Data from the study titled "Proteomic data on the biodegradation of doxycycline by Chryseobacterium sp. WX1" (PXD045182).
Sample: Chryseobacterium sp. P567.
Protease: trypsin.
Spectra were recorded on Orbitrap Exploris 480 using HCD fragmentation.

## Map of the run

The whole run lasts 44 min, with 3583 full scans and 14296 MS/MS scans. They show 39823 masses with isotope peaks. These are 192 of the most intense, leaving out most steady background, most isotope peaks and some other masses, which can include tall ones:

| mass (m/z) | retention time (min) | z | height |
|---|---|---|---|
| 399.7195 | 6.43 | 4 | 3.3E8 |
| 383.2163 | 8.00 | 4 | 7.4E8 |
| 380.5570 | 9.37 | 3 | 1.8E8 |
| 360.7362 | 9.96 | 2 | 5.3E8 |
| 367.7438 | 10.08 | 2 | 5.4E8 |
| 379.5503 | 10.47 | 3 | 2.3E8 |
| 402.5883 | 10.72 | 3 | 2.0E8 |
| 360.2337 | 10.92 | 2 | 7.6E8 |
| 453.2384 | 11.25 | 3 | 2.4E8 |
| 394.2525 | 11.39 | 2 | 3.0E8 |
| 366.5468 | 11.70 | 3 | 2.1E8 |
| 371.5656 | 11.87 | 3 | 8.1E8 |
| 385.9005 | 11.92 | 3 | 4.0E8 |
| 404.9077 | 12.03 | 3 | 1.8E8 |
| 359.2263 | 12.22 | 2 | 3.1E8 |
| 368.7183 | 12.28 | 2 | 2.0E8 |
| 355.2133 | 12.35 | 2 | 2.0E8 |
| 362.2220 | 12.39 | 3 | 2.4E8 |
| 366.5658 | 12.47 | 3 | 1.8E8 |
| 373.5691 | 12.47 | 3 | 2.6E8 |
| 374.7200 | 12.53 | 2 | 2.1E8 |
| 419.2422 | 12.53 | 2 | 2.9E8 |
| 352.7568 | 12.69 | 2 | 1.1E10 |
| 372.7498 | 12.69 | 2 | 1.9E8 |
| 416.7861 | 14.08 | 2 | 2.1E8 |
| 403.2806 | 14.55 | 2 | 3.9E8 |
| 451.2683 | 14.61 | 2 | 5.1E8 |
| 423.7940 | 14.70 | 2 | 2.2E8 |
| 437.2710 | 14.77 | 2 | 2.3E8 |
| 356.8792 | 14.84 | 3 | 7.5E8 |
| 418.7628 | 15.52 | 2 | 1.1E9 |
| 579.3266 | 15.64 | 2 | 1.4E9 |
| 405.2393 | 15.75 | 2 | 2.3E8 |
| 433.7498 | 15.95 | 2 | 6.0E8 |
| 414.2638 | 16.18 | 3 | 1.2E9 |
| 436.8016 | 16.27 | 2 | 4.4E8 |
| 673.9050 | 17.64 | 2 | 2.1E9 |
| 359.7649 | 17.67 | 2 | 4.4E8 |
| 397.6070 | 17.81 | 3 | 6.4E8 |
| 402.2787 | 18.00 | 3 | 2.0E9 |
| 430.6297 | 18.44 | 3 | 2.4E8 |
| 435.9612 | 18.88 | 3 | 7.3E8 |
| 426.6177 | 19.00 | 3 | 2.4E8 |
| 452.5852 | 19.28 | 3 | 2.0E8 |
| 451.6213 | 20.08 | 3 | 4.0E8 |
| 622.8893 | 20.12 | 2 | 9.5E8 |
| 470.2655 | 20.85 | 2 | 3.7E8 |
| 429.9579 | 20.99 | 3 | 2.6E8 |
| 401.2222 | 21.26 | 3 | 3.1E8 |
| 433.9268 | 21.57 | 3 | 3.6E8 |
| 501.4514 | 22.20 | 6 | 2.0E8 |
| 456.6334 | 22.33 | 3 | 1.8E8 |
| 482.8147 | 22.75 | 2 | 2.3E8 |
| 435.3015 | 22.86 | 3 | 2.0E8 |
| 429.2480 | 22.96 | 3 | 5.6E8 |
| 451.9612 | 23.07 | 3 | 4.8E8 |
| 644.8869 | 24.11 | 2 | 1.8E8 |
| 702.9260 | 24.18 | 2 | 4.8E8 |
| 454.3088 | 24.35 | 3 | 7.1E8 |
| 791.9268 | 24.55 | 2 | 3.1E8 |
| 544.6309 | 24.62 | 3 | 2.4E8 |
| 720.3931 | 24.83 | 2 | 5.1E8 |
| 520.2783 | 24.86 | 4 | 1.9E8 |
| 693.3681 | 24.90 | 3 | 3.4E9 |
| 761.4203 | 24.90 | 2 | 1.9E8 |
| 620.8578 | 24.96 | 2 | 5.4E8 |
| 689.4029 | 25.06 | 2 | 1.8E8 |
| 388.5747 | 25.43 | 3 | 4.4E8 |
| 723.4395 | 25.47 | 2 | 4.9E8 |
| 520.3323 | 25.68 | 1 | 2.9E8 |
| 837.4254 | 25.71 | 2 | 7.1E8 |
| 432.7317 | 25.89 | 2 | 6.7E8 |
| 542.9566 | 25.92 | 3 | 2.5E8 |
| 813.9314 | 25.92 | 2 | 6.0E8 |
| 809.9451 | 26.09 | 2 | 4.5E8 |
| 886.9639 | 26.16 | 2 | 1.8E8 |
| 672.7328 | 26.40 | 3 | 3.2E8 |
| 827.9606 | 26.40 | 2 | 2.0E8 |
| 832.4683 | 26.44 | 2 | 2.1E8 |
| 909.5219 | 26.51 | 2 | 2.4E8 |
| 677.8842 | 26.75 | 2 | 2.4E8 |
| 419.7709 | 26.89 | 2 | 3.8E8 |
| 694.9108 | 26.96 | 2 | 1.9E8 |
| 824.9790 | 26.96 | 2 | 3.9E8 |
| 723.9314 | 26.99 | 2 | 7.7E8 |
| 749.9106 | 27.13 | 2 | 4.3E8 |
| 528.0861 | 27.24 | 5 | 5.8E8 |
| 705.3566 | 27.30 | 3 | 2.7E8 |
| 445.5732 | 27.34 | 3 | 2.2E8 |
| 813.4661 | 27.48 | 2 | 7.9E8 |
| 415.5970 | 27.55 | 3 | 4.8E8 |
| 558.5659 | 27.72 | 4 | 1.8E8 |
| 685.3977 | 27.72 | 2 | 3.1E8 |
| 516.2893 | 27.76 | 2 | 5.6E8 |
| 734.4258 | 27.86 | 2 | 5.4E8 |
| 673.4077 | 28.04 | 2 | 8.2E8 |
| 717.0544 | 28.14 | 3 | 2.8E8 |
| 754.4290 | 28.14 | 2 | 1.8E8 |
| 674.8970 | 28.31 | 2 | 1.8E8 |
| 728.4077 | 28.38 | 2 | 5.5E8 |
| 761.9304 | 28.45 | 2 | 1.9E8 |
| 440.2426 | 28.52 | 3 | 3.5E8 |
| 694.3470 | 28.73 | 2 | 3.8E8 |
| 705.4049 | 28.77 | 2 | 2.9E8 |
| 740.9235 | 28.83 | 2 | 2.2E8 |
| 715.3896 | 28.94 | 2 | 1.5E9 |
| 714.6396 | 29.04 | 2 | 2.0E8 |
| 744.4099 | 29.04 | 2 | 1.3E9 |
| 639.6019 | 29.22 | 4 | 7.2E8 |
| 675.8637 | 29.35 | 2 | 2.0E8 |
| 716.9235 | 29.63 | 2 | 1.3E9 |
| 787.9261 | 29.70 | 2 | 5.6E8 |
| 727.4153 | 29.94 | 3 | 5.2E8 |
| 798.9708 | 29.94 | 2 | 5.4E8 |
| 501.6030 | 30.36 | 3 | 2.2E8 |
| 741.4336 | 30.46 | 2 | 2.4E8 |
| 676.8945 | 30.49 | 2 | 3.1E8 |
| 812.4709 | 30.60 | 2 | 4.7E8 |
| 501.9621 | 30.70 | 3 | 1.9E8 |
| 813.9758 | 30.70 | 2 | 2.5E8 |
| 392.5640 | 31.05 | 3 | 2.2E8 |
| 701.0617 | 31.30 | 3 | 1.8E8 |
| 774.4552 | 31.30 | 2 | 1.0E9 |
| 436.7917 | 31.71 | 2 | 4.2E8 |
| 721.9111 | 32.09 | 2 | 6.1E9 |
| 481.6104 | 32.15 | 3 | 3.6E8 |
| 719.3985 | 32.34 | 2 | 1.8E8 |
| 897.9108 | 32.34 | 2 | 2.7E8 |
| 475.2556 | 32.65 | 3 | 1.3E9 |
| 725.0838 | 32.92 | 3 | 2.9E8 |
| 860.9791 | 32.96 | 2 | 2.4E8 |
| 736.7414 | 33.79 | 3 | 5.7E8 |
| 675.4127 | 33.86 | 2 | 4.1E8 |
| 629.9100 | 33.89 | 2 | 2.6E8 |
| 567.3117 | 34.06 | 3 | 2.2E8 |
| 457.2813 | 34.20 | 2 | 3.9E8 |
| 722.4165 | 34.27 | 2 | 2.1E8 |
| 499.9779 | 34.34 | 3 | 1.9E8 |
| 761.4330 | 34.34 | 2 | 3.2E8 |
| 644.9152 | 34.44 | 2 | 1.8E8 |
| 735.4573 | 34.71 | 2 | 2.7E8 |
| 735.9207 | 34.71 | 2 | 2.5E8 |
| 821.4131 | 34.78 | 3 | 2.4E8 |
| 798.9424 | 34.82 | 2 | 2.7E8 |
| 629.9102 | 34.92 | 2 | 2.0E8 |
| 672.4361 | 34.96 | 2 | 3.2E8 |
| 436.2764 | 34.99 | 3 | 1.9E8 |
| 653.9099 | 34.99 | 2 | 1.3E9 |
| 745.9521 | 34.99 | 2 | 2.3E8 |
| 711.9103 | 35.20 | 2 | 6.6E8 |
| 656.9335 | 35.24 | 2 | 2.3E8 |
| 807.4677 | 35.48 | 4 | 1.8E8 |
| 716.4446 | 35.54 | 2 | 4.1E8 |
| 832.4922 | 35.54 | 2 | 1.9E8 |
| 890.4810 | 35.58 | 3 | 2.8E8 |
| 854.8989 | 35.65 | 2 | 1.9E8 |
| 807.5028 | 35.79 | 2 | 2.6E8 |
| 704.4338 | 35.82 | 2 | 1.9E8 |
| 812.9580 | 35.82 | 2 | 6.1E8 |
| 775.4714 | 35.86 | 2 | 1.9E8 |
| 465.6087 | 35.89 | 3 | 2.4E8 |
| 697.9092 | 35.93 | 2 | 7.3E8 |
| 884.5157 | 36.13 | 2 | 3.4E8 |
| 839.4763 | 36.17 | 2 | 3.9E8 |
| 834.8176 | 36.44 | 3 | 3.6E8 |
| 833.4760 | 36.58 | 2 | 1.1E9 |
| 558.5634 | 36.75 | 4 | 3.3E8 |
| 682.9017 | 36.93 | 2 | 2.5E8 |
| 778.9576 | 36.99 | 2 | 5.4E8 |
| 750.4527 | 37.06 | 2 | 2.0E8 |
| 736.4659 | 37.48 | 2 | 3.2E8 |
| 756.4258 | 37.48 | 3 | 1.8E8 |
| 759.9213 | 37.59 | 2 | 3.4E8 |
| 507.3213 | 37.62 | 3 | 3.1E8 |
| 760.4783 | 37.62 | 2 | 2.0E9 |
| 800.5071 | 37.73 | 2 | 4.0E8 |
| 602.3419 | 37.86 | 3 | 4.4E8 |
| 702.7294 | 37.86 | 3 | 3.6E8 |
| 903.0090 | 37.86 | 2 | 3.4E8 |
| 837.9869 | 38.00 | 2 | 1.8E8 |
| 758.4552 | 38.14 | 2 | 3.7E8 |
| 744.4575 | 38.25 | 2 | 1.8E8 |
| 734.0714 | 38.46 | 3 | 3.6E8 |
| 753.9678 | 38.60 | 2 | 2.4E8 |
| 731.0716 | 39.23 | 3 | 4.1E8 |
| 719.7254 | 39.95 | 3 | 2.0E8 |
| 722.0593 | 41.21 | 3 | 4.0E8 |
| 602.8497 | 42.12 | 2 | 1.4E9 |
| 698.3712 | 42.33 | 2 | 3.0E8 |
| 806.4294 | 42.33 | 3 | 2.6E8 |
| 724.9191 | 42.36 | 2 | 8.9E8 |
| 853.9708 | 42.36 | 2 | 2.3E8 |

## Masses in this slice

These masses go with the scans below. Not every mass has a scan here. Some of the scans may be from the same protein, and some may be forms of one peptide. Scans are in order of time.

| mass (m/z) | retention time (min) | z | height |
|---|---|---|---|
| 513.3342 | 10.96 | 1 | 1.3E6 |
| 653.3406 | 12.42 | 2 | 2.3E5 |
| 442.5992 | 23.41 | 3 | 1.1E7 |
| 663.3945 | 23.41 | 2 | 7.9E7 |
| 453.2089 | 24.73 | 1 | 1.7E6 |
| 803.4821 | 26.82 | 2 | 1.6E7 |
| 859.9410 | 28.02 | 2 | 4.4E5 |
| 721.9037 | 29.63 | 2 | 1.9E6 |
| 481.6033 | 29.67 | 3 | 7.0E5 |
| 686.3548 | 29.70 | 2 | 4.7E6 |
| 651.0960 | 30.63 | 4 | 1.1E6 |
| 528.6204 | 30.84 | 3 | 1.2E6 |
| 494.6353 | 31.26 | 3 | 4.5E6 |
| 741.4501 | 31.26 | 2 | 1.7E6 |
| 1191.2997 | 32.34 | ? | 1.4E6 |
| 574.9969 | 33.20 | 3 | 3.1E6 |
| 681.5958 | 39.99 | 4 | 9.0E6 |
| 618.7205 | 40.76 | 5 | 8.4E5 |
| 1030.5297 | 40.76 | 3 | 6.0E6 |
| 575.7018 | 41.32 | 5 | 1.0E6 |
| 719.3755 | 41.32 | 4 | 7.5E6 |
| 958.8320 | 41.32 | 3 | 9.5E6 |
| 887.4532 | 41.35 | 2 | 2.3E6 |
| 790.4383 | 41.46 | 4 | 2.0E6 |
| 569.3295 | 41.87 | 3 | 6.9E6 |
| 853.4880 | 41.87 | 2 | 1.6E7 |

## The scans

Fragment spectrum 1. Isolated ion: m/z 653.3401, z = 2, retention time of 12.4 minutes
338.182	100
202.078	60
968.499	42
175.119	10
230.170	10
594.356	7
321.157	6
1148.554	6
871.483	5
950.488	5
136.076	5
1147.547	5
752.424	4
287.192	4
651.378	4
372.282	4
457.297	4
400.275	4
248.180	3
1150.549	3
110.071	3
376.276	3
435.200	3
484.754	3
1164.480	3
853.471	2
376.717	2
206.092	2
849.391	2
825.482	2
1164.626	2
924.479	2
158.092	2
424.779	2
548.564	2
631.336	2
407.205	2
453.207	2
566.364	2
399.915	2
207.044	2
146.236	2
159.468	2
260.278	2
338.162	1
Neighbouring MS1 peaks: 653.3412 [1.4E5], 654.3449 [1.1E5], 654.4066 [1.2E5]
Assignments: 338.182 [y2], 968.499 [b8], 175.119 [y1], 230.170 [tag ion], 594.356 [b4], 321.157 [y2-17], 950.488 [b8-18], 136.076 [imm(Y)], 752.424 [b6], 287.192 [b1], 651.378 [b5], 372.282 [a2], 457.297 [b3], 400.275 [b2], 110.071 [imm(H)], 435.200 [y3-18], 484.754 [b8^2], 853.471 [b7], 376.717 [b6^2], 849.391 [y7], 825.482 [a7], 158.092 [y1-17], 453.207 [y3], 566.364 [a4]
Putative peptide: (tmt)-GIGHGTTN(deam)YR [99%]
Protein: Leucine--tRNA ligase (leuS, A0A411DI35, Chryseobacterium indologenes)

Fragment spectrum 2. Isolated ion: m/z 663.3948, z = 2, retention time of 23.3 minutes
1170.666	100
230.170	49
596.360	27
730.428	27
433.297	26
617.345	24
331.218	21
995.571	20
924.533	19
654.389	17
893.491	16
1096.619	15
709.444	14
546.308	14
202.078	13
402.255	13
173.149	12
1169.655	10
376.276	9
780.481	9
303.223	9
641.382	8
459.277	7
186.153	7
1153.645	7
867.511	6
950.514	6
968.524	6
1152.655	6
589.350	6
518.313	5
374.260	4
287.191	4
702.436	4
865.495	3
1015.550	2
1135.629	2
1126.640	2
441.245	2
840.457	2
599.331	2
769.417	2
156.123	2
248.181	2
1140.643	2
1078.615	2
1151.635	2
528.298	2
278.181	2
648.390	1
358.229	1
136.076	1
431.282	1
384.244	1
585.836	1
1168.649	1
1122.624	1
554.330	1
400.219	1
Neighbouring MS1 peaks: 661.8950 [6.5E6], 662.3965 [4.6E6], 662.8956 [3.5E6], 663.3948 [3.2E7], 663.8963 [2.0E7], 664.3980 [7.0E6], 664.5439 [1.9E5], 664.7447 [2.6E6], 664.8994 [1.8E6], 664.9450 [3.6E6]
Assignments: 230.170 [tag ion], 596.360 [y3], 730.428 [b6], 433.297 [y2], 617.345 [b5], 331.218 [b1], 995.571 [y8], 924.533 [y7], 654.389 [precursor-18^2], 893.491 [b7], 709.444 [y4], 546.308 [b4], 402.255 [b2], 376.276 [y1], 780.481 [y5], 303.223 [a1], 459.277 [b3], 867.511 [y6], 950.514 [b8], 589.350 [a5], 518.313 [a4], 374.260 [a2], 702.436 [a6], 865.495 [a7], 599.331 [b5-18], 528.298 [b4-18], 136.076 [imm(Y)], 431.282 [a3], 384.244 [b2-18]
Putative peptide: (tmt)-TAGSALYGK(tmt) [99%]
Protein: Transporter (EU348_12580, A0A411DNV3, Chryseobacterium indologenes)

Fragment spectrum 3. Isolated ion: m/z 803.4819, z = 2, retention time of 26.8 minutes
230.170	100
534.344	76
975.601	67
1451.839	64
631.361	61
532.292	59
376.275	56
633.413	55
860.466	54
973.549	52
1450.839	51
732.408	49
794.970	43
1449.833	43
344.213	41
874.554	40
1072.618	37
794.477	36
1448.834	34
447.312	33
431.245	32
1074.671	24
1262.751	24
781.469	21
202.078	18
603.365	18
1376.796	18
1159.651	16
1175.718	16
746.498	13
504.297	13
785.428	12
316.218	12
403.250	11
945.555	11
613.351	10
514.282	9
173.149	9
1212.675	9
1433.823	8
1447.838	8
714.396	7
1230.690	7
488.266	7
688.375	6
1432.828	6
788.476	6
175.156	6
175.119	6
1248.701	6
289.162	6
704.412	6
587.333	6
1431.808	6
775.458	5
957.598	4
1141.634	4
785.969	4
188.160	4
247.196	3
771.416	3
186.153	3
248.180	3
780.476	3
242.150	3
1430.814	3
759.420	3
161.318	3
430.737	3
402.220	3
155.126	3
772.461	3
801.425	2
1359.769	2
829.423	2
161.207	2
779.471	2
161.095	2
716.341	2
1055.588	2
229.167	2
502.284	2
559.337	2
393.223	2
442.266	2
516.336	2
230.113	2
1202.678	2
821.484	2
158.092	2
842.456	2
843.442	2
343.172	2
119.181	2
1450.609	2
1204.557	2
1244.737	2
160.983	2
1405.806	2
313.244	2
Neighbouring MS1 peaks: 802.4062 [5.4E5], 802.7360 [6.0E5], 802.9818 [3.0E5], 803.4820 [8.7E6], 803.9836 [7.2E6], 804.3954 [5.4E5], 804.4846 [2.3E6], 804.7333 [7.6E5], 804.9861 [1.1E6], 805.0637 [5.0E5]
Assignments: 230.170 [tag ion], 534.344 [y3], 975.601 [y8], 631.361 [b4], 532.292 [b3], 376.275 [y1], 633.413 [y4], 860.466 [b7], 973.549 [b8], 732.408 [b5], 794.970 [precursor-17^2], 344.213 [b1], 874.554 [y7], 1072.618 [b9], 794.477 [precursor-18^2], 447.312 [y2], 431.245 [b2], 1074.671 [y9], 1262.751 [y11], 603.365 [a4], 1159.651 [b10], 1175.718 [y10], 746.498 [y5], 504.297 [a3], 785.428 [b6-18], 316.218 [a1], 403.250 [a2], 945.555 [a8], 613.351 [b4-18], 514.282 [b3-18], 1212.675 [b11-18], 714.396 [b5-18], 1230.690 [b11], 704.412 [a5], 957.598 [y8-18], 1141.634 [b10-18], 242.150 [internal-AGI], 1055.588 [b9-17], 516.336 [y3-18], 230.113 [internal-TAG], 842.456 [b7-18], 843.442 [b7-17], 1244.737 [y11-18]
Putative peptide: (tmt)-NSTVTAGIVSAK(tmt) [99%]
Protein: PDZ domain-containing protein (EU348_12490, A0A411DNM0, Chryseobacterium indologenes)

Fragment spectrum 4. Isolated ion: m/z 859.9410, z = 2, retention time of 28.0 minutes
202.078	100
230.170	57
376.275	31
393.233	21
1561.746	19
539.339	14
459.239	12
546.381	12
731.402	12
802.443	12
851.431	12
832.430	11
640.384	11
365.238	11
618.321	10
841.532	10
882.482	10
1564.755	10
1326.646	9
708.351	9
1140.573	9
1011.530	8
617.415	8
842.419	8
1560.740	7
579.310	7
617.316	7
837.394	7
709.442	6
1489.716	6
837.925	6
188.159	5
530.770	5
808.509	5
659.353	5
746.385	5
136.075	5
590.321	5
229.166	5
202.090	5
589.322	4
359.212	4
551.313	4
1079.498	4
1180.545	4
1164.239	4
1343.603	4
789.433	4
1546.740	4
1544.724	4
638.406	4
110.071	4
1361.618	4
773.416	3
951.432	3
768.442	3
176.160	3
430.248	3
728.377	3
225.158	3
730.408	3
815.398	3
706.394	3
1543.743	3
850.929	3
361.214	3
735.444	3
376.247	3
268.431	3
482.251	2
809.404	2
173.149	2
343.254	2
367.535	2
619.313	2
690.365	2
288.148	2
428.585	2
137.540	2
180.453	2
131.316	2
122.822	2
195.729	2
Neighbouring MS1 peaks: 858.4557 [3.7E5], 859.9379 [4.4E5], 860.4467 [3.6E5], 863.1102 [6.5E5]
Assignments: 230.170 [tag ion], 376.275 [y1], 393.233 [b1], 539.339 [y2], 851.431 [precursor-17^2], 640.384 [y3], 365.238 [a1], 882.482 [y5], 1326.646 [y8], 708.351 [b3], 1140.573 [y7], 1011.530 [y6], 579.310 [b2], 837.394 [b4], 136.075 [imm(Y)], 551.313 [a2], 1079.498 [b6], 1180.545 [b7], 1343.603 [b8], 951.432 [b5], 768.442 [y4], 850.929 [precursor-18^2], 809.404 [a4]
Putative peptide: (tmt)-YWEENQTYK(tmt) [99%]
Protein: Leucine--tRNA ligase (leuS, A0A411DI35, Chryseobacterium indologenes)

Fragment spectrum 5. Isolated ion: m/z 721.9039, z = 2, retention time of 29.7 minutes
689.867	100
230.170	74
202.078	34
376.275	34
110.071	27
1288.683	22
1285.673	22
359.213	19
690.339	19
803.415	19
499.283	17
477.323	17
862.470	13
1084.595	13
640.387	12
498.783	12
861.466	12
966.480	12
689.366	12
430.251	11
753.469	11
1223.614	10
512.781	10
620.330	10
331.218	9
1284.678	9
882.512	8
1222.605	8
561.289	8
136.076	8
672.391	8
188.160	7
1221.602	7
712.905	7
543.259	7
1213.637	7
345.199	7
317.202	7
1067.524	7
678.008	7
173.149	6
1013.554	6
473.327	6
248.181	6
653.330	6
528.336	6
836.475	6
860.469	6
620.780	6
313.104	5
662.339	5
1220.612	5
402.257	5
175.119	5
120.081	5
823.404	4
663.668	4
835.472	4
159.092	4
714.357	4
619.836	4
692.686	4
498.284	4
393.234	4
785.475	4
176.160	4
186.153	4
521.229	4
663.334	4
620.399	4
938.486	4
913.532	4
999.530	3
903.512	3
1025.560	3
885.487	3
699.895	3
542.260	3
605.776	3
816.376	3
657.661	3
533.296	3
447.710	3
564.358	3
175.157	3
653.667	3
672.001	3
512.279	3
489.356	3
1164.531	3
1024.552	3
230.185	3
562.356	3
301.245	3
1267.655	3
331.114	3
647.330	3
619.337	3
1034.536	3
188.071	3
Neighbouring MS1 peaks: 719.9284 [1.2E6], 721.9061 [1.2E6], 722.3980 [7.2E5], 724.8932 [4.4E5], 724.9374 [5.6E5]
Assignments: 230.170 [tag ion], 376.275 [y1], 359.213 [b1], 690.339 [b4], 803.415 [b5], 477.323 [y2], 1084.595 [y7], 640.387 [y3], 966.480 [b6], 430.251 [b2], 753.469 [y4], 331.218 [a1], 882.512 [y5], 561.289 [b3], 136.076 [imm(Y)], 1067.524 [b7], 1013.554 [y6], 662.339 [a4], 402.257 [a2], 938.486 [a6], 533.296 [a3]
Putative peptide: (tmt)-EAMELYTK(tmt) [99%]
Protein: VOC family protein (EU348_09785, A0A411DMD6, Chryseobacterium indologenes)

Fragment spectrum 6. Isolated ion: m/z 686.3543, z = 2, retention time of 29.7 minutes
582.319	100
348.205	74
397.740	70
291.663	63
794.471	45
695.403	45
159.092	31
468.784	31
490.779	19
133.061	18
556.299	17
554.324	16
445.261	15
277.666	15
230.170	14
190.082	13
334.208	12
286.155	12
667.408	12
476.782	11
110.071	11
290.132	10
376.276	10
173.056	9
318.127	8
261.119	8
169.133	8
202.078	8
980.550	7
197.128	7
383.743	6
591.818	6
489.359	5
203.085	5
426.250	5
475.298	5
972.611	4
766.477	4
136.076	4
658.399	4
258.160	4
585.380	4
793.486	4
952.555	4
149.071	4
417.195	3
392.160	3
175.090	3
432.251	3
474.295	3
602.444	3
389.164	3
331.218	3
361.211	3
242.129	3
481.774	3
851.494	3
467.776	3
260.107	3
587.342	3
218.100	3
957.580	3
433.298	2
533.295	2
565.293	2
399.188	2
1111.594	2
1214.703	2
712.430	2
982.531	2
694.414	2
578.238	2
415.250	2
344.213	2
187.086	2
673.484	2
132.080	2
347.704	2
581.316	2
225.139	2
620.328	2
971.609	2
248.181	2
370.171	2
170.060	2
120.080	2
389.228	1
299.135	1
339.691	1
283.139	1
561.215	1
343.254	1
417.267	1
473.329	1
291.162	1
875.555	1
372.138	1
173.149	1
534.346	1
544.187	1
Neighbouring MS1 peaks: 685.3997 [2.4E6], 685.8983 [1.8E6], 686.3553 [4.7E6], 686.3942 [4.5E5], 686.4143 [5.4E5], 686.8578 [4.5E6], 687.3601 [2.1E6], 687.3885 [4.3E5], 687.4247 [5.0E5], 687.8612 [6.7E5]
Assignments: 582.319 [b3], 397.740 [b5^2], 794.471 [b5], 695.403 [b4], 159.092 [imm(W)], 490.779 [b6^2], 133.061 [y1], 556.299 [b7^2], 554.324 [a3], 445.261 [b2], 230.170 [tag ion], 190.082 [y2], 286.155 [internal-VW], 667.408 [a4], 110.071 [imm(H)], 290.132 [internal-WM-28], 173.056 [y2-17], 318.127 [internal-WM], 261.119 [y3], 980.550 [b6], 591.818 [b8^2], 203.085 [internal-MA], 766.477 [a5], 258.160 [internal-VW-28], 952.555 [a6], 417.195 [internal-VWM], 392.160 [y4], 175.090 [internal-MA-28], 389.164 [internal-WMA], 331.218 [b1], 481.774 [b6-18^2], 260.107 [internal-MAG], 565.293 [b3-17], 1111.594 [b7], 578.238 [y5], 620.328 [b9^2], 389.228 [b5-17^2], 561.215 [y5-17], 417.267 [a2]
Putative peptide: (tmt)-TNHIVWMAGN [99%]
Protein: DinB family protein (EU348_09760, A0A411DM56, Chryseobacterium indologenes)

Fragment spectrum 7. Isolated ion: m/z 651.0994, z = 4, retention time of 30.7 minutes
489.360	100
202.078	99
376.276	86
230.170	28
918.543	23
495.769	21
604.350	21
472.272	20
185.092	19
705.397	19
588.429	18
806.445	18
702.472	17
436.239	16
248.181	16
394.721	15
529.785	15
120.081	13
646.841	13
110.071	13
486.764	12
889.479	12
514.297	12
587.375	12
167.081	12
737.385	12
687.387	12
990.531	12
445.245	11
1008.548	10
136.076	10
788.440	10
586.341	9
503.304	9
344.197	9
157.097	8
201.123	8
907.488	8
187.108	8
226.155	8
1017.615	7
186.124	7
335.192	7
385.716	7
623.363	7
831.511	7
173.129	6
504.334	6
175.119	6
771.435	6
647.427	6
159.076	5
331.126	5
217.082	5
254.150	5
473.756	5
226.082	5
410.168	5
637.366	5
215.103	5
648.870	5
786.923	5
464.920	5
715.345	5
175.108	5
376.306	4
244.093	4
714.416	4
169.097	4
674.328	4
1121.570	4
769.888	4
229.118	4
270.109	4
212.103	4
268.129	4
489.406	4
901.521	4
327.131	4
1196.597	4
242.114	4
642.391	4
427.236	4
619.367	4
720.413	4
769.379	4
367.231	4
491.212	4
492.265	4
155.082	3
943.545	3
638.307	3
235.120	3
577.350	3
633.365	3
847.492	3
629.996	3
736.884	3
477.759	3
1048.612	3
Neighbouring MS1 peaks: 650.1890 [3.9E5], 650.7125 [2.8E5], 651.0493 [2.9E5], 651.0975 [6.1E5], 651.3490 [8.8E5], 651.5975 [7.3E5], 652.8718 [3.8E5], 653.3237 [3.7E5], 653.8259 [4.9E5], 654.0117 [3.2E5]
Assignments: nothing assigned
Putative peptide: no reliable match

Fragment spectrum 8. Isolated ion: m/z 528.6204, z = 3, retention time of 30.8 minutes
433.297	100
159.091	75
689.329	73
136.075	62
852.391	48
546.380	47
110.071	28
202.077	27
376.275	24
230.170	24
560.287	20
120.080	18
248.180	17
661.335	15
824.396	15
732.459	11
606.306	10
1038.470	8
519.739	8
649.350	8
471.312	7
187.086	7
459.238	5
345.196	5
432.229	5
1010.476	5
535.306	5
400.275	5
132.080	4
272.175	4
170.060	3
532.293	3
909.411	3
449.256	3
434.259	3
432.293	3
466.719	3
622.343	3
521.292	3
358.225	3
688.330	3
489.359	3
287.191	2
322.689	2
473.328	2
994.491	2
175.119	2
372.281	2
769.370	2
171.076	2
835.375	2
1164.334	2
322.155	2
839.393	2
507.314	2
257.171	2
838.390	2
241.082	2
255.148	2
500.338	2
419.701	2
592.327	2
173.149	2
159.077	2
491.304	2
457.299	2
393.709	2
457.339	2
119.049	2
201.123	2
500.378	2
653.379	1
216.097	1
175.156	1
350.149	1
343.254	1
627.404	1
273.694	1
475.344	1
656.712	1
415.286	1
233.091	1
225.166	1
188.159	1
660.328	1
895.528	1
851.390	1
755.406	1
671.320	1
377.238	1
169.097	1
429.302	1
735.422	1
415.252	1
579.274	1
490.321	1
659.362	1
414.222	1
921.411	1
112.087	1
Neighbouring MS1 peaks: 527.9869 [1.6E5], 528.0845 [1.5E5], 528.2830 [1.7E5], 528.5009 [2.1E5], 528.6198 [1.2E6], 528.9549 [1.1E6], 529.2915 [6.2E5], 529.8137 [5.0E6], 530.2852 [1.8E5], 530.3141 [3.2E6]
Assignments: 433.297 [y2], 159.091 [imm(W)], 689.329 [b4], 136.075 [imm(Y)], 852.391 [b5], 546.380 [y3], 376.275 [y1], 230.170 [tag ion], 560.287 [b3], 661.335 [a4], 824.396 [a5], 732.459 [y4], 1038.470 [b6], 345.196 [b1], 432.229 [b2], 1010.476 [a6], 532.293 [a3], 322.155 [internal-YW-28], 216.097 [internal-SQ], 350.149 [internal-YW], 273.694 [y3^2], 415.286 [y2-18], 895.528 [y5], 671.320 [b4-18], 414.222 [b2-18]
Putative peptide: (tmt)-DSQEYWIGK(tmt) [99%]
Protein: Leucine--tRNA ligase (leuS, A0A411DI35, Chryseobacterium indologenes)

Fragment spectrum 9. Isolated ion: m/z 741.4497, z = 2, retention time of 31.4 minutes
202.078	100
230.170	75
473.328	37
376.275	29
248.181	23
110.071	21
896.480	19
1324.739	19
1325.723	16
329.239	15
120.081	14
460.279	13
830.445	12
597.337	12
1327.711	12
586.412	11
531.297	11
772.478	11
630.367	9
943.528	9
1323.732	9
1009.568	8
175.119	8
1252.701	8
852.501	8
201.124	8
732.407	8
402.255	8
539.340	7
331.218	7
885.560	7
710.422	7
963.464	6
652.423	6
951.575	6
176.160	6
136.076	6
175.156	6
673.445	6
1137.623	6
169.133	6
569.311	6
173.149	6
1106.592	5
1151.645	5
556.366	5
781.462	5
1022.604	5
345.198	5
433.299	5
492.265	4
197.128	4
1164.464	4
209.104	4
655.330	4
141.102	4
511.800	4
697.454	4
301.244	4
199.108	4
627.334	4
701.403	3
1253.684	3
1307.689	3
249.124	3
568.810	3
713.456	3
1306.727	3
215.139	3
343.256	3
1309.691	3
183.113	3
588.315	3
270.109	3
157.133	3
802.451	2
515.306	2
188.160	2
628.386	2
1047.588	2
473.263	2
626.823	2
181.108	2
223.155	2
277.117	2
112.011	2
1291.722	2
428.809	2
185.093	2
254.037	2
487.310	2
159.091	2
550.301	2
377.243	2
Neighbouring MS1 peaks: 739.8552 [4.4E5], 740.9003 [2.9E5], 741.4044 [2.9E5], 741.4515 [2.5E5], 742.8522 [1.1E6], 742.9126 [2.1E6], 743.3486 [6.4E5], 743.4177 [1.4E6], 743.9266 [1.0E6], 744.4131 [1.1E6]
Assignments: 230.170 [tag ion], 473.328 [y2], 376.275 [y1], 110.071 [imm(H)], 896.480 [b6], 329.239 [b1], 460.279 [b2], 597.337 [b3], 586.412 [y3], 772.478 [y5], 1009.568 [b7], 885.560 [y6], 710.422 [b4], 781.462 [b5], 301.244 [a1]
Putative peptide: (tmt)-VMHLADIPK(tmt) [98%]
Protein: Cell shape-determining protein MreC (AOB46_08520, A0A0N1KST2, Chryseobacterium indologenes)

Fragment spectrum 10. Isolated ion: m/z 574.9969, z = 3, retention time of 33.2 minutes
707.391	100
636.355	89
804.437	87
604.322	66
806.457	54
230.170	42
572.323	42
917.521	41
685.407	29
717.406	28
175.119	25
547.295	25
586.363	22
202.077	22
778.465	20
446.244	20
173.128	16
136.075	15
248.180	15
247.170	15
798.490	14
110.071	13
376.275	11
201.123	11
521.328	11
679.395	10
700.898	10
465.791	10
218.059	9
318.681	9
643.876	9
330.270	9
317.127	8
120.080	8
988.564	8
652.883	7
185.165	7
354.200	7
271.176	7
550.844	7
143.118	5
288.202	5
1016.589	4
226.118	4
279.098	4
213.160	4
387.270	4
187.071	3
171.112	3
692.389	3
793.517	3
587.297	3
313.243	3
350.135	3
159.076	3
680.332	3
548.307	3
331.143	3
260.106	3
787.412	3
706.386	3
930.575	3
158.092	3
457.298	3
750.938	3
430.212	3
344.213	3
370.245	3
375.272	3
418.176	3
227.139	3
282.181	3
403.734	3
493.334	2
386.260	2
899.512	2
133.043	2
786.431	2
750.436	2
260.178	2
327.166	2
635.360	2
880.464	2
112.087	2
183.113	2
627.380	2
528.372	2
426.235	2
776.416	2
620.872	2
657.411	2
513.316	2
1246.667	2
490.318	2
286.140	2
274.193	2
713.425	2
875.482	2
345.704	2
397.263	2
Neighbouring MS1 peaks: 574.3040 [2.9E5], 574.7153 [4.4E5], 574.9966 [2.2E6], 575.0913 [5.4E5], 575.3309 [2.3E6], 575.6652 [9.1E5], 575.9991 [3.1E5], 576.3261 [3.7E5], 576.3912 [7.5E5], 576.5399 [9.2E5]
Assignments: 707.391 [b4], 636.355 [b3], 804.437 [y7], 604.322 [y5], 806.457 [b5], 230.170 [tag ion], 917.521 [y8], 717.406 [y6], 175.119 [y1], 778.465 [a5], 173.128 [internal-IS-28], 136.075 [imm(Y)], 201.123 [internal-IS], 521.328 [b2], 679.395 [a4], 218.059 [internal-GC(cam)], 318.681 [b3^2], 330.270 [a1], 317.127 [internal-GC(cam)V], 988.564 [b7-18], 185.165 [internal-VI-28], 354.200 [b4^2], 271.176 [y2-17], 143.118 [internal-AV-28], 288.202 [y2], 1016.589 [y9], 279.098 [internal-YD], 213.160 [internal-VI], 387.270 [y3], 187.071 [internal-DA], 171.112 [internal-AV], 587.297 [y5-17], 350.135 [internal-YDA], 159.076 [internal-DA-28], 331.143 [internal-IGC(cam)], 260.106 [internal-C(cam)V], 787.412 [y7-17], 158.092 [y1-17], 430.212 [internal-IGC(cam)V], 370.245 [y3-17], 418.176 [internal-SIGC(cam)], 403.734 [b5^2], 493.334 [a2], 899.512 [y8-18], 133.043 [imm(C(cam))], 786.431 [y7-18], 112.087 [imm(R-17)], 183.113 [internal-IS-18], 286.140 [internal-DAV]
Putative peptide: K(tmt)YDAVISIGC(cam)VIR [95%]
Protein: 6,7-dimethyl-8-ribityllumazine synthase (ribH, A0A1Z3W6J3, Chryseobacterium indologenes)

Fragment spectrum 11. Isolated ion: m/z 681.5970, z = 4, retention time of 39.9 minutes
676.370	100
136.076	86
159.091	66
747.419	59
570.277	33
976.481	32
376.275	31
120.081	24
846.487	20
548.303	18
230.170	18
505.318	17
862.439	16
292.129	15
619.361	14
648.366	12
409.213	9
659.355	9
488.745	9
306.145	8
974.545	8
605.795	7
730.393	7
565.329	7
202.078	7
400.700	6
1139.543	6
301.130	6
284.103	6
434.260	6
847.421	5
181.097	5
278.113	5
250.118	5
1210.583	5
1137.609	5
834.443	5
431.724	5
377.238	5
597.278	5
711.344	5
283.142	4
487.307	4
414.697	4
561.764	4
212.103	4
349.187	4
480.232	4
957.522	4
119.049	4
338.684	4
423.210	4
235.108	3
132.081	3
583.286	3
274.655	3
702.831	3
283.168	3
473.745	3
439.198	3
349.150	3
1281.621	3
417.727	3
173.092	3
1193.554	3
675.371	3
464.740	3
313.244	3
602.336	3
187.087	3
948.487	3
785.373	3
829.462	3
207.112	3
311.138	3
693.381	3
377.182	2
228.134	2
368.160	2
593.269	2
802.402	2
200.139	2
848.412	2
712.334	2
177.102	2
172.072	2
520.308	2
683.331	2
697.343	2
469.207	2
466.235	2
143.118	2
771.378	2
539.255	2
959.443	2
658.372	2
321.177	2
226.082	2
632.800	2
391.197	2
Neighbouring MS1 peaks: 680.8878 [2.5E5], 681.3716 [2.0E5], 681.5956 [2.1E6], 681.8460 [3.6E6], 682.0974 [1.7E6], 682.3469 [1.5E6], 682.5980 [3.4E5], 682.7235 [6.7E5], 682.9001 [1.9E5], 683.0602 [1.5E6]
Assignments: 136.076 [imm(Y)], 159.091 [imm(W)], 747.419 [y5], 976.481 [b6], 376.275 [y1], 120.081 [imm(F)], 846.487 [y6], 548.303 [b3], 230.170 [tag ion], 505.318 [y2], 862.439 [b5], 292.129 [internal-YQ], 619.361 [y3], 659.355 [y4-17], 306.145 [internal-YAA], 974.545 [y7], 730.393 [y5-17], 1139.543 [b7], 301.130 [internal-WN], 434.260 [b2], 278.113 [internal-NY], 250.118 [internal-NY-28], 1210.583 [b8], 1137.609 [y8], 834.443 [a5], 377.238 [b1], 283.142 [internal-FY-28], 487.307 [y2-18], 957.522 [y7-17], 235.108 [internal-YA], 439.198 [internal-FYQ], 349.150 [internal-NYA], 1281.621 [b9], 173.092 [internal-AT], 1193.554 [b8-17], 602.336 [y3-17], 948.487 [a6], 829.462 [y6-17], 207.112 [internal-YA-28], 311.138 [internal-FY], 377.182 [internal-ATGF], 228.134 [internal-QV], 368.160 [internal-GFY], 200.139 [internal-QV-28], 172.072 [internal-GN], 520.308 [a3], 469.207 [internal-TGFY], 658.372 [y4-18], 391.197 [internal-YQV]
Putative peptide: (tmt)-FGNQWNYAATGFYQVAGNEK(tmt) [99%]
Protein: Transporter (EU348_12580, A0A411DNV3, Chryseobacterium indologenes)

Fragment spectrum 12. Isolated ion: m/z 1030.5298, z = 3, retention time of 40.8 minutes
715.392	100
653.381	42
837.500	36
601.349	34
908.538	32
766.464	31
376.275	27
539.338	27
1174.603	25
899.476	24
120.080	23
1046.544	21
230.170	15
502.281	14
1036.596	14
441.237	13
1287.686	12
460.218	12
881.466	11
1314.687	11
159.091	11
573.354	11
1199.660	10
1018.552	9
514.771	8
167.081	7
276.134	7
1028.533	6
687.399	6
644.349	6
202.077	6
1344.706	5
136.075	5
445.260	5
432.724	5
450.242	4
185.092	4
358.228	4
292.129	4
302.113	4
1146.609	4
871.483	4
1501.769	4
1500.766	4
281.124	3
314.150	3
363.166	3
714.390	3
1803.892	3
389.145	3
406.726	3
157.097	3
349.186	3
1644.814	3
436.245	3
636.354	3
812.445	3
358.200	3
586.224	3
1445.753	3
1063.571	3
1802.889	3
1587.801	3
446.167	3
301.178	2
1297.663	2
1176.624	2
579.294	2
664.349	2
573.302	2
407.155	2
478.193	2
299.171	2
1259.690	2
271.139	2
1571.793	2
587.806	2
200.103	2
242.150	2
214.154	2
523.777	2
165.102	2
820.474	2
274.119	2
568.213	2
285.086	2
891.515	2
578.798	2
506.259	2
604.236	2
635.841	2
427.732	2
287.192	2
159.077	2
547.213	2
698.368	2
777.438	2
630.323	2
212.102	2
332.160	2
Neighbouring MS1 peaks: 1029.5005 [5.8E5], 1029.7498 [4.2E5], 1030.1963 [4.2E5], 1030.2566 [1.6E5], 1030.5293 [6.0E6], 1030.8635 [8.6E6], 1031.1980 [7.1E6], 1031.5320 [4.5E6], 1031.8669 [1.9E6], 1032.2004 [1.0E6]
Assignments: 715.392 [b6], 653.381 [y3], 837.500 [y5], 601.349 [b5], 908.538 [y6], 766.464 [y4], 376.275 [y1], 539.338 [y2], 1174.603 [b10], 899.476 [b8], 120.080 [imm(F)], 1046.544 [b9], 230.170 [tag ion], 502.281 [b4], 1036.596 [y7], 1287.686 [b11], 460.218 [internal-PSFQ], 881.466 [b8-18], 1314.687 [y9], 159.091 [imm(W)], 573.354 [a5], 1199.660 [y8], 1018.552 [a9], 167.081 [internal-PS-18], 276.134 [internal-FQ], 1028.533 [b9-18], 687.399 [a6], 1344.706 [b12], 136.075 [imm(Y)], 445.260 [b3], 185.092 [internal-PS], 358.228 [b2], 292.129 [internal-YQ], 302.113 [internal-WD], 1146.609 [a10], 871.483 [a8], 1501.769 [y10+i], 1500.766 [y10], 314.150 [internal-PSF-18], 363.166 [internal-SFQ], 1803.892 [y14+i], 389.145 [internal-SWD], 157.097 [internal-GV], 1644.814 [y12], 636.354 [y3-17], 812.445 [b7], 1445.753 [b13], 1802.889 [y14], 1587.801 [y11], 446.167 [internal-GSWD], 1297.663 [y9-17], 573.302 [internal-PSFQL], 407.155 [internal-DYQ], 478.193 [internal-DYQA], 299.171 [internal-QLG], 1259.690 [a11], 271.139 [internal-GVN], 1571.793 [b15-18], 200.103 [internal-QA], 242.150 [internal-QL], 214.154 [internal-QL-28], 820.474 [y5-17], 274.119 [internal-SW], 891.515 [y6-17], 287.192 [b1], 159.077 [internal-AS], 698.368 [b6-17], 630.323 [internal-PSFQLG], 212.102 [internal-NP], 332.160 [internal-PSF]
Putative peptide: (tmt)-GASGVNPSFQLGTGSWDYQAALNYK(tmt) [99%]
Protein: Transporter (EU348_12580, A0A411DNV3, Chryseobacterium indologenes)

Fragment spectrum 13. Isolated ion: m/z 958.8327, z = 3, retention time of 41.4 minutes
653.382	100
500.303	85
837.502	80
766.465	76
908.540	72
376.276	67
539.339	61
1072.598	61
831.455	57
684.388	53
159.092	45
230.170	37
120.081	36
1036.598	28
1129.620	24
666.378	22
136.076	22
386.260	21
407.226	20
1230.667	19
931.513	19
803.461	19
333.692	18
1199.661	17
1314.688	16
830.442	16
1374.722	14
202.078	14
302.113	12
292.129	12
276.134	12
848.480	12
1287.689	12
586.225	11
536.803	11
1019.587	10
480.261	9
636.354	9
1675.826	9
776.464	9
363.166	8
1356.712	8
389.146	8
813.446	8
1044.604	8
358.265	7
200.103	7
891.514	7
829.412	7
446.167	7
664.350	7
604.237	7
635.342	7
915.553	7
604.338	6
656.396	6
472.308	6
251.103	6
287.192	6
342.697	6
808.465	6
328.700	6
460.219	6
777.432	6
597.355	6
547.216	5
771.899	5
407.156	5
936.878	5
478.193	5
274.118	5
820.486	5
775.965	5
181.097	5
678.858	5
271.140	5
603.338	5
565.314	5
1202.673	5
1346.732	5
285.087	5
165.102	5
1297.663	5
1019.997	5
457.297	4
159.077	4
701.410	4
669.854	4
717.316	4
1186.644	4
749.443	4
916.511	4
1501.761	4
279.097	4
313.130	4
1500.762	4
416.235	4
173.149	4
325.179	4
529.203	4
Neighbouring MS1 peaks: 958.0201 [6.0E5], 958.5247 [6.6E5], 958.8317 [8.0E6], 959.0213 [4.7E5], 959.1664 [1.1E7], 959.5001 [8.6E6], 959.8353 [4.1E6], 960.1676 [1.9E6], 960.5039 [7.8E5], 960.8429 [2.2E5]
Relative to scan 12, the neutral mass is about 215.09 Da lighter. The peaks in common include scan 12's y3, y4, y5, y6, y7, y8, y9 and y10. Moved by the same mass: that scan's b5 to 386.260 (b2 here), b6 to 500.303 (b3 here), b7 to 597.355 (b4 here), b8 to 684.388 (b5 here), b9 to 831.455 (b6 here).
Assignments: 653.382 [y3], 500.303 [b3], 837.502 [y5], 766.465 [y4], 908.540 [y6], 376.276 [y1], 539.339 [y2], 1072.598 [b8], 831.455 [b6], 684.388 [b5], 159.092 [imm(W)], 230.170 [tag ion], 120.081 [imm(F)], 1036.598 [y7], 1129.620 [b9], 666.378 [b5-18], 136.076 [imm(Y)], 386.260 [b2], 1230.667 [b10], 803.461 [a6], 1199.661 [y8], 1314.688 [y9], 1374.722 [b12], 302.113 [internal-WD], 292.129 [internal-YQ], 276.134 [internal-FQ], 1287.689 [b11], 636.354 [y3-17], 1675.826 [b14], 363.166 [internal-SFQ], 1356.712 [b12-18], 389.146 [internal-SWD], 813.446 [b6-18], 1044.604 [a8], 358.265 [a2], 200.103 [internal-QA], 891.514 [y6-17], 446.167 [internal-GSWD], 656.396 [a5], 472.308 [a3], 251.103 [internal-DY-28], 287.192 [b1], 460.219 [internal-PSFQ], 597.355 [b4], 407.156 [internal-DYQ], 478.193 [internal-DYQA], 274.118 [internal-SW], 271.140 [internal-QAA], 1202.673 [a10], 1346.732 [a12], 1297.663 [y9-17], 159.077 [internal-GT], 749.443 [y4-17], 1501.761 [y10+i], 279.097 [internal-DY], 1500.762 [y10]
Putative peptide: (tmt)-GVNPSFQLGTGSWDYQAALNYK(tmt) [99%]
Protein: Transporter (EU348_12580, A0A411DNV3, Chryseobacterium indologenes)

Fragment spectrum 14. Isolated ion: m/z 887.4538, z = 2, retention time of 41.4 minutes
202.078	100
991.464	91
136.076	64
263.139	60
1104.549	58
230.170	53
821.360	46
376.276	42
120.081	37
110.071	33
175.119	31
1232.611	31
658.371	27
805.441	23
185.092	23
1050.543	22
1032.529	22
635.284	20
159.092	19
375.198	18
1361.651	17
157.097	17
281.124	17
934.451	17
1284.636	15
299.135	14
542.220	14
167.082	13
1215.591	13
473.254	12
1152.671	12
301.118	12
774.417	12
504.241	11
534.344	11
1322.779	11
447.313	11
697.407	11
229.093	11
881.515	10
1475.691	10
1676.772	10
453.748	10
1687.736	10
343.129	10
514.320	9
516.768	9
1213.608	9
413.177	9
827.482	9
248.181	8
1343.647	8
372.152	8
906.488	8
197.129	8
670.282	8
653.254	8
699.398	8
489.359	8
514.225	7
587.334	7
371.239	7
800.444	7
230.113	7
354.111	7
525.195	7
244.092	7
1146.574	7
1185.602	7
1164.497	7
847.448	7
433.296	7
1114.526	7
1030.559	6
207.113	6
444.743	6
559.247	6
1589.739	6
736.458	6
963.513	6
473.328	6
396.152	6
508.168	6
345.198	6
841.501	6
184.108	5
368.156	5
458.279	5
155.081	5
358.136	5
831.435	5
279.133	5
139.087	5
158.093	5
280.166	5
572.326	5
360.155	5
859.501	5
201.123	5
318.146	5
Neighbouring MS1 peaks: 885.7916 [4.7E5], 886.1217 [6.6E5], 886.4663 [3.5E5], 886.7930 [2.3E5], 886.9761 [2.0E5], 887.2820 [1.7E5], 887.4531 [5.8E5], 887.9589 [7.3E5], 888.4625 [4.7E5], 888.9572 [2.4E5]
Assignments: 136.076 [imm(Y)], 263.139 [y2], 230.170 [tag ion], 120.081 [imm(F)], 658.371 [b5], 805.441 [b6], 1050.543 [b9], 1032.529 [b9-18], 1284.636 [b11], 1213.608 [b10], 906.488 [b7], 587.334 [b4], 1185.602 [a10], 963.513 [b8], 360.155 [y3-17]
Putative peptide: (tmt)-NVSGAFTGSYAINPF [65%] or (tmt)-NVSGAFTGSYALNPF [30%]
The sequence fits with Ile and with Leu.
Protein: Leucine--tRNA ligase (leuS, A0A411DI35, Chryseobacterium indologenes)

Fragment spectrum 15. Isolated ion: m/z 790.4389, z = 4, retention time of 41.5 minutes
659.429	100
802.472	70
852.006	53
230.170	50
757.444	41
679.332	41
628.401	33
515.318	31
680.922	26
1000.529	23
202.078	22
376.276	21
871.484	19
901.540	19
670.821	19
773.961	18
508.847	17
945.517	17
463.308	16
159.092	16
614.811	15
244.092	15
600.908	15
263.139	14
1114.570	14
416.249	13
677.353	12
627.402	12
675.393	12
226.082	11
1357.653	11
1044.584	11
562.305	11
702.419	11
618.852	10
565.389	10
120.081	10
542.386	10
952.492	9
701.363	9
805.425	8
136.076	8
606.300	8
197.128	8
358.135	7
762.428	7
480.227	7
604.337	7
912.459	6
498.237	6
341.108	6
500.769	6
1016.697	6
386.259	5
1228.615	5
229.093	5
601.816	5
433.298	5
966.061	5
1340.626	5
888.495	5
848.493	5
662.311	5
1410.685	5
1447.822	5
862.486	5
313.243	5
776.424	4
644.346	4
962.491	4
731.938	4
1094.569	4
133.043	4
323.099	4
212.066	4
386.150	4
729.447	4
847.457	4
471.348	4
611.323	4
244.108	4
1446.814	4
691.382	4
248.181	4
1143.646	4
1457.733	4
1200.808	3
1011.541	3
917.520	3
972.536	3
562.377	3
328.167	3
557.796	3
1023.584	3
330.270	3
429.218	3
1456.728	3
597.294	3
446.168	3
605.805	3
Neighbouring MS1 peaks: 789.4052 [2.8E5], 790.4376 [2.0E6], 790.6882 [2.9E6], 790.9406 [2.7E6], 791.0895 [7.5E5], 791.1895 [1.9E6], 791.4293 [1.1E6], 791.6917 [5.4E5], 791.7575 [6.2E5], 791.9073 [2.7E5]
Assignments: 659.429 [y4], 802.472 [y10^2], 852.006 [y11^2], 230.170 [tag ion], 757.444 [b4], 628.401 [b3], 515.318 [b2], 680.922 [y8^2], 1000.529 [b6], 376.276 [y1], 871.484 [b5], 901.540 [y12^2], 773.961 [y9^2], 508.847 [y5^2], 463.308 [y2], 159.092 [imm(W)], 244.092 [internal-EN], 600.908 [y7^2], 1114.570 [b7], 416.249 [b1], 226.082 [internal-EN-18], 1357.653 [b9], 702.419 [internal-C(cam)ALK(tmt)], 565.389 [y6^2], 542.386 [internal-ALK(tmt)], 197.128 [internal-PV], 358.135 [internal-NEN], 1228.615 [b8], 229.093 [internal-NN], 966.061 [y13^2], 1340.626 [b9-17], 133.043 [imm(C(cam))], 729.447 [a4], 471.348 [internal-LK(tmt)], 244.108 [internal-GW], 1457.733 [b10+i], 1200.808 [y7], 972.536 [a6], 562.377 [y3], 1456.728 [b10]
Putative peptide: (tmt)-WVLENENNEVVGWC(cam)ALK(tmt)PVSK(tmt) [99%]
Protein: a variant or close relative of N-acetyltransferase (EG352_04130, A0A3G5Z3E6, Chryseobacterium indologenes)

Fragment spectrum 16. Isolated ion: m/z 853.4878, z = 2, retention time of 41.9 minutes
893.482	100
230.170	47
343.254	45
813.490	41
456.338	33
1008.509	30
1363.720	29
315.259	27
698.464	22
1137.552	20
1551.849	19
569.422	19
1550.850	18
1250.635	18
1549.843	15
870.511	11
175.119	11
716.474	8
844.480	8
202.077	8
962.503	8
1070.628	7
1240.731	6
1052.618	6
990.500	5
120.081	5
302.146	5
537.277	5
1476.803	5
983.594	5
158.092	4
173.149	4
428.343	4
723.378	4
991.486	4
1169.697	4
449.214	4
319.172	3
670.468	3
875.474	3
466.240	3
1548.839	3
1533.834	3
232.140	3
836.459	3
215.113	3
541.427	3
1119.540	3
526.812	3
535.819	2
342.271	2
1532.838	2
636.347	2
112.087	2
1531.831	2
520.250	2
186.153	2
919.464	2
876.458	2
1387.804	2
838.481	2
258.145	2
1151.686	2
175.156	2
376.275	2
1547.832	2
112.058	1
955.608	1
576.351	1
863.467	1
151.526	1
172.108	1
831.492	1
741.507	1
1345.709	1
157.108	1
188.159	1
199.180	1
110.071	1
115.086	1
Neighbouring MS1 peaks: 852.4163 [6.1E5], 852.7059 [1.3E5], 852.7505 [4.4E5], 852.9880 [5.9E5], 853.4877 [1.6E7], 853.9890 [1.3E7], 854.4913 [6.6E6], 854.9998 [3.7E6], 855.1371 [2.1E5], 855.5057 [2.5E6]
Assignments: 893.482 [y9], 230.170 [tag ion], 343.254 [b1], 813.490 [b5], 456.338 [b2], 1008.509 [y10], 1363.720 [y13], 315.259 [a1], 698.464 [b4], 1137.552 [y11], 569.422 [b3], 1250.635 [y12], 870.511 [b6], 175.119 [y1], 844.480 [precursor-18^2], 1070.628 [b8], 1240.731 [b10], 1052.618 [b8-18], 990.500 [y10-18], 120.081 [imm(F)], 302.146 [y3-17], 537.277 [y5], 983.594 [b7], 158.092 [y1-17], 428.343 [a2], 723.378 [y7], 991.486 [y10-17], 1169.697 [b9], 449.214 [y4-17], 319.172 [y3], 670.468 [a4], 875.474 [y9-18], 466.240 [y4], 232.140 [y2], 836.459 [y8], 215.113 [y2-17], 541.427 [a3], 1119.540 [y11-18], 636.347 [y6], 112.087 [imm(R-17)], 520.250 [y5-17], 876.458 [y9-17], 1387.804 [b11], 258.145 [internal-GIS], 1151.686 [b9-18], 955.608 [a7], 1345.709 [y13-18], 157.108 [y1-18]
Putative peptide: (tmt)-ILLEN(deam)GISVAFSGR [99%]
Protein: SDR family oxidoreductase (EU348_02605, A0A411DIK6, Chryseobacterium indologenes)

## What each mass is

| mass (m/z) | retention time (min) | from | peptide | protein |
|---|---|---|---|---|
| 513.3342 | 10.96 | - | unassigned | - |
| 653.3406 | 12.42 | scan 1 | (tmt)-GIGHGTTN(deam)YR | leuS |
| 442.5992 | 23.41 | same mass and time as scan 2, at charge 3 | (tmt)-TAGSALYGK(tmt) | Transporter (A0A411DNV3) |
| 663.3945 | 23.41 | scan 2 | (tmt)-TAGSALYGK(tmt) | Transporter (A0A411DNV3) |
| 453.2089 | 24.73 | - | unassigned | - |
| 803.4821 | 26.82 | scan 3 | (tmt)-NSTVTAGIVSAK(tmt) | PDZ domain-containing protein (A0A411DNM0) |
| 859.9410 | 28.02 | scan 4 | (tmt)-YWEENQTYK(tmt) | leuS |
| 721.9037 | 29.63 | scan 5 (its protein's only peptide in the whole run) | (tmt)-EAMELYTK(tmt) | VOC family protein (A0A411DMD6) (rests on one peptide) |
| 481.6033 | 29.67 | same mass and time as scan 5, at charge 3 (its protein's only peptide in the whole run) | (tmt)-EAMELYTK(tmt) | VOC family protein (A0A411DMD6) (rests on one peptide) |
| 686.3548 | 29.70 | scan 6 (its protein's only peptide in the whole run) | (tmt)-TNHIVWMAGN | DinB family protein (A0A411DM56) (rests on one peptide) |
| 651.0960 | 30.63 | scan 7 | unassigned | - |
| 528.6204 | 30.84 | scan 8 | (tmt)-DSQEYWIGK(tmt) | leuS |
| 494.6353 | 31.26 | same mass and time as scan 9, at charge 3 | (tmt)-VMHLADIPK(tmt) | Cell shape-determining protein MreC (A0A0N1KST2) |
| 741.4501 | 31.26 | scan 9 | (tmt)-VMHLADIPK(tmt) | Cell shape-determining protein MreC (A0A0N1KST2) |
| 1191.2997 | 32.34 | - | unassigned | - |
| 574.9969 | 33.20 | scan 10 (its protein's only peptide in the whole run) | K(tmt)YDAVISIGC(cam)VIR | ribH (rests on one peptide) |
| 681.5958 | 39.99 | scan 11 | (tmt)-FGNQWNYAATGFYQVAGNEK(tmt) | Transporter (A0A411DNV3) |
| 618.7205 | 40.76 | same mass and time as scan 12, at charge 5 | (tmt)-GASGVNPSFQLGTGSWDYQAALNYK(tmt) | Transporter (A0A411DNV3) |
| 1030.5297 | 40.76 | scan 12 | (tmt)-GASGVNPSFQLGTGSWDYQAALNYK(tmt) | Transporter (A0A411DNV3) |
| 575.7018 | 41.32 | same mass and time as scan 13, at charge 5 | (tmt)-GVNPSFQLGTGSWDYQAALNYK(tmt) | Transporter (A0A411DNV3) |
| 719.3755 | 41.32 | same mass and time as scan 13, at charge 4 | (tmt)-GVNPSFQLGTGSWDYQAALNYK(tmt) | Transporter (A0A411DNV3) |
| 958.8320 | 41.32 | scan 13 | (tmt)-GVNPSFQLGTGSWDYQAALNYK(tmt) | Transporter (A0A411DNV3) |
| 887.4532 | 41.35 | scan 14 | (tmt)-NVSGAFTGSYAINPF (I or L uncertain) | leuS |
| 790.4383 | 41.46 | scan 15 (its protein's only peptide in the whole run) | (tmt)-WVLENENNEVVGWC(cam)ALK(tmt)PVSK(tmt) | a variant or close relative of N-acetyltransferase (A0A3G5Z3E6) (rests on one peptide) |
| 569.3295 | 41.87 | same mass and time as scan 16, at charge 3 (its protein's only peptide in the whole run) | (tmt)-ILLEN(deam)GISVAFSGR | SDR family oxidoreductase (A0A411DIK6) (rests on one peptide) |
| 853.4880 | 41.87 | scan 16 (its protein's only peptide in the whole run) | (tmt)-ILLEN(deam)GISVAFSGR | SDR family oxidoreductase (A0A411DIK6) (rests on one peptide) |

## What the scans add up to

- Scans 1, 4, 8 and 14: 4 peptides of Leucine--tRNA ligase (leuS, A0A411DI35, Chryseobacterium indologenes). These scans cover residues 15-23, 273-281, 356-370 and 461-470 of its 937 residues.
- Scans 2, 11, 12 and 13: 4 peptides of Transporter (EU348_12580, A0A411DNV3, Chryseobacterium indologenes). These scans cover residues 168-192, 218-237 and 264-272 of its 315 residues.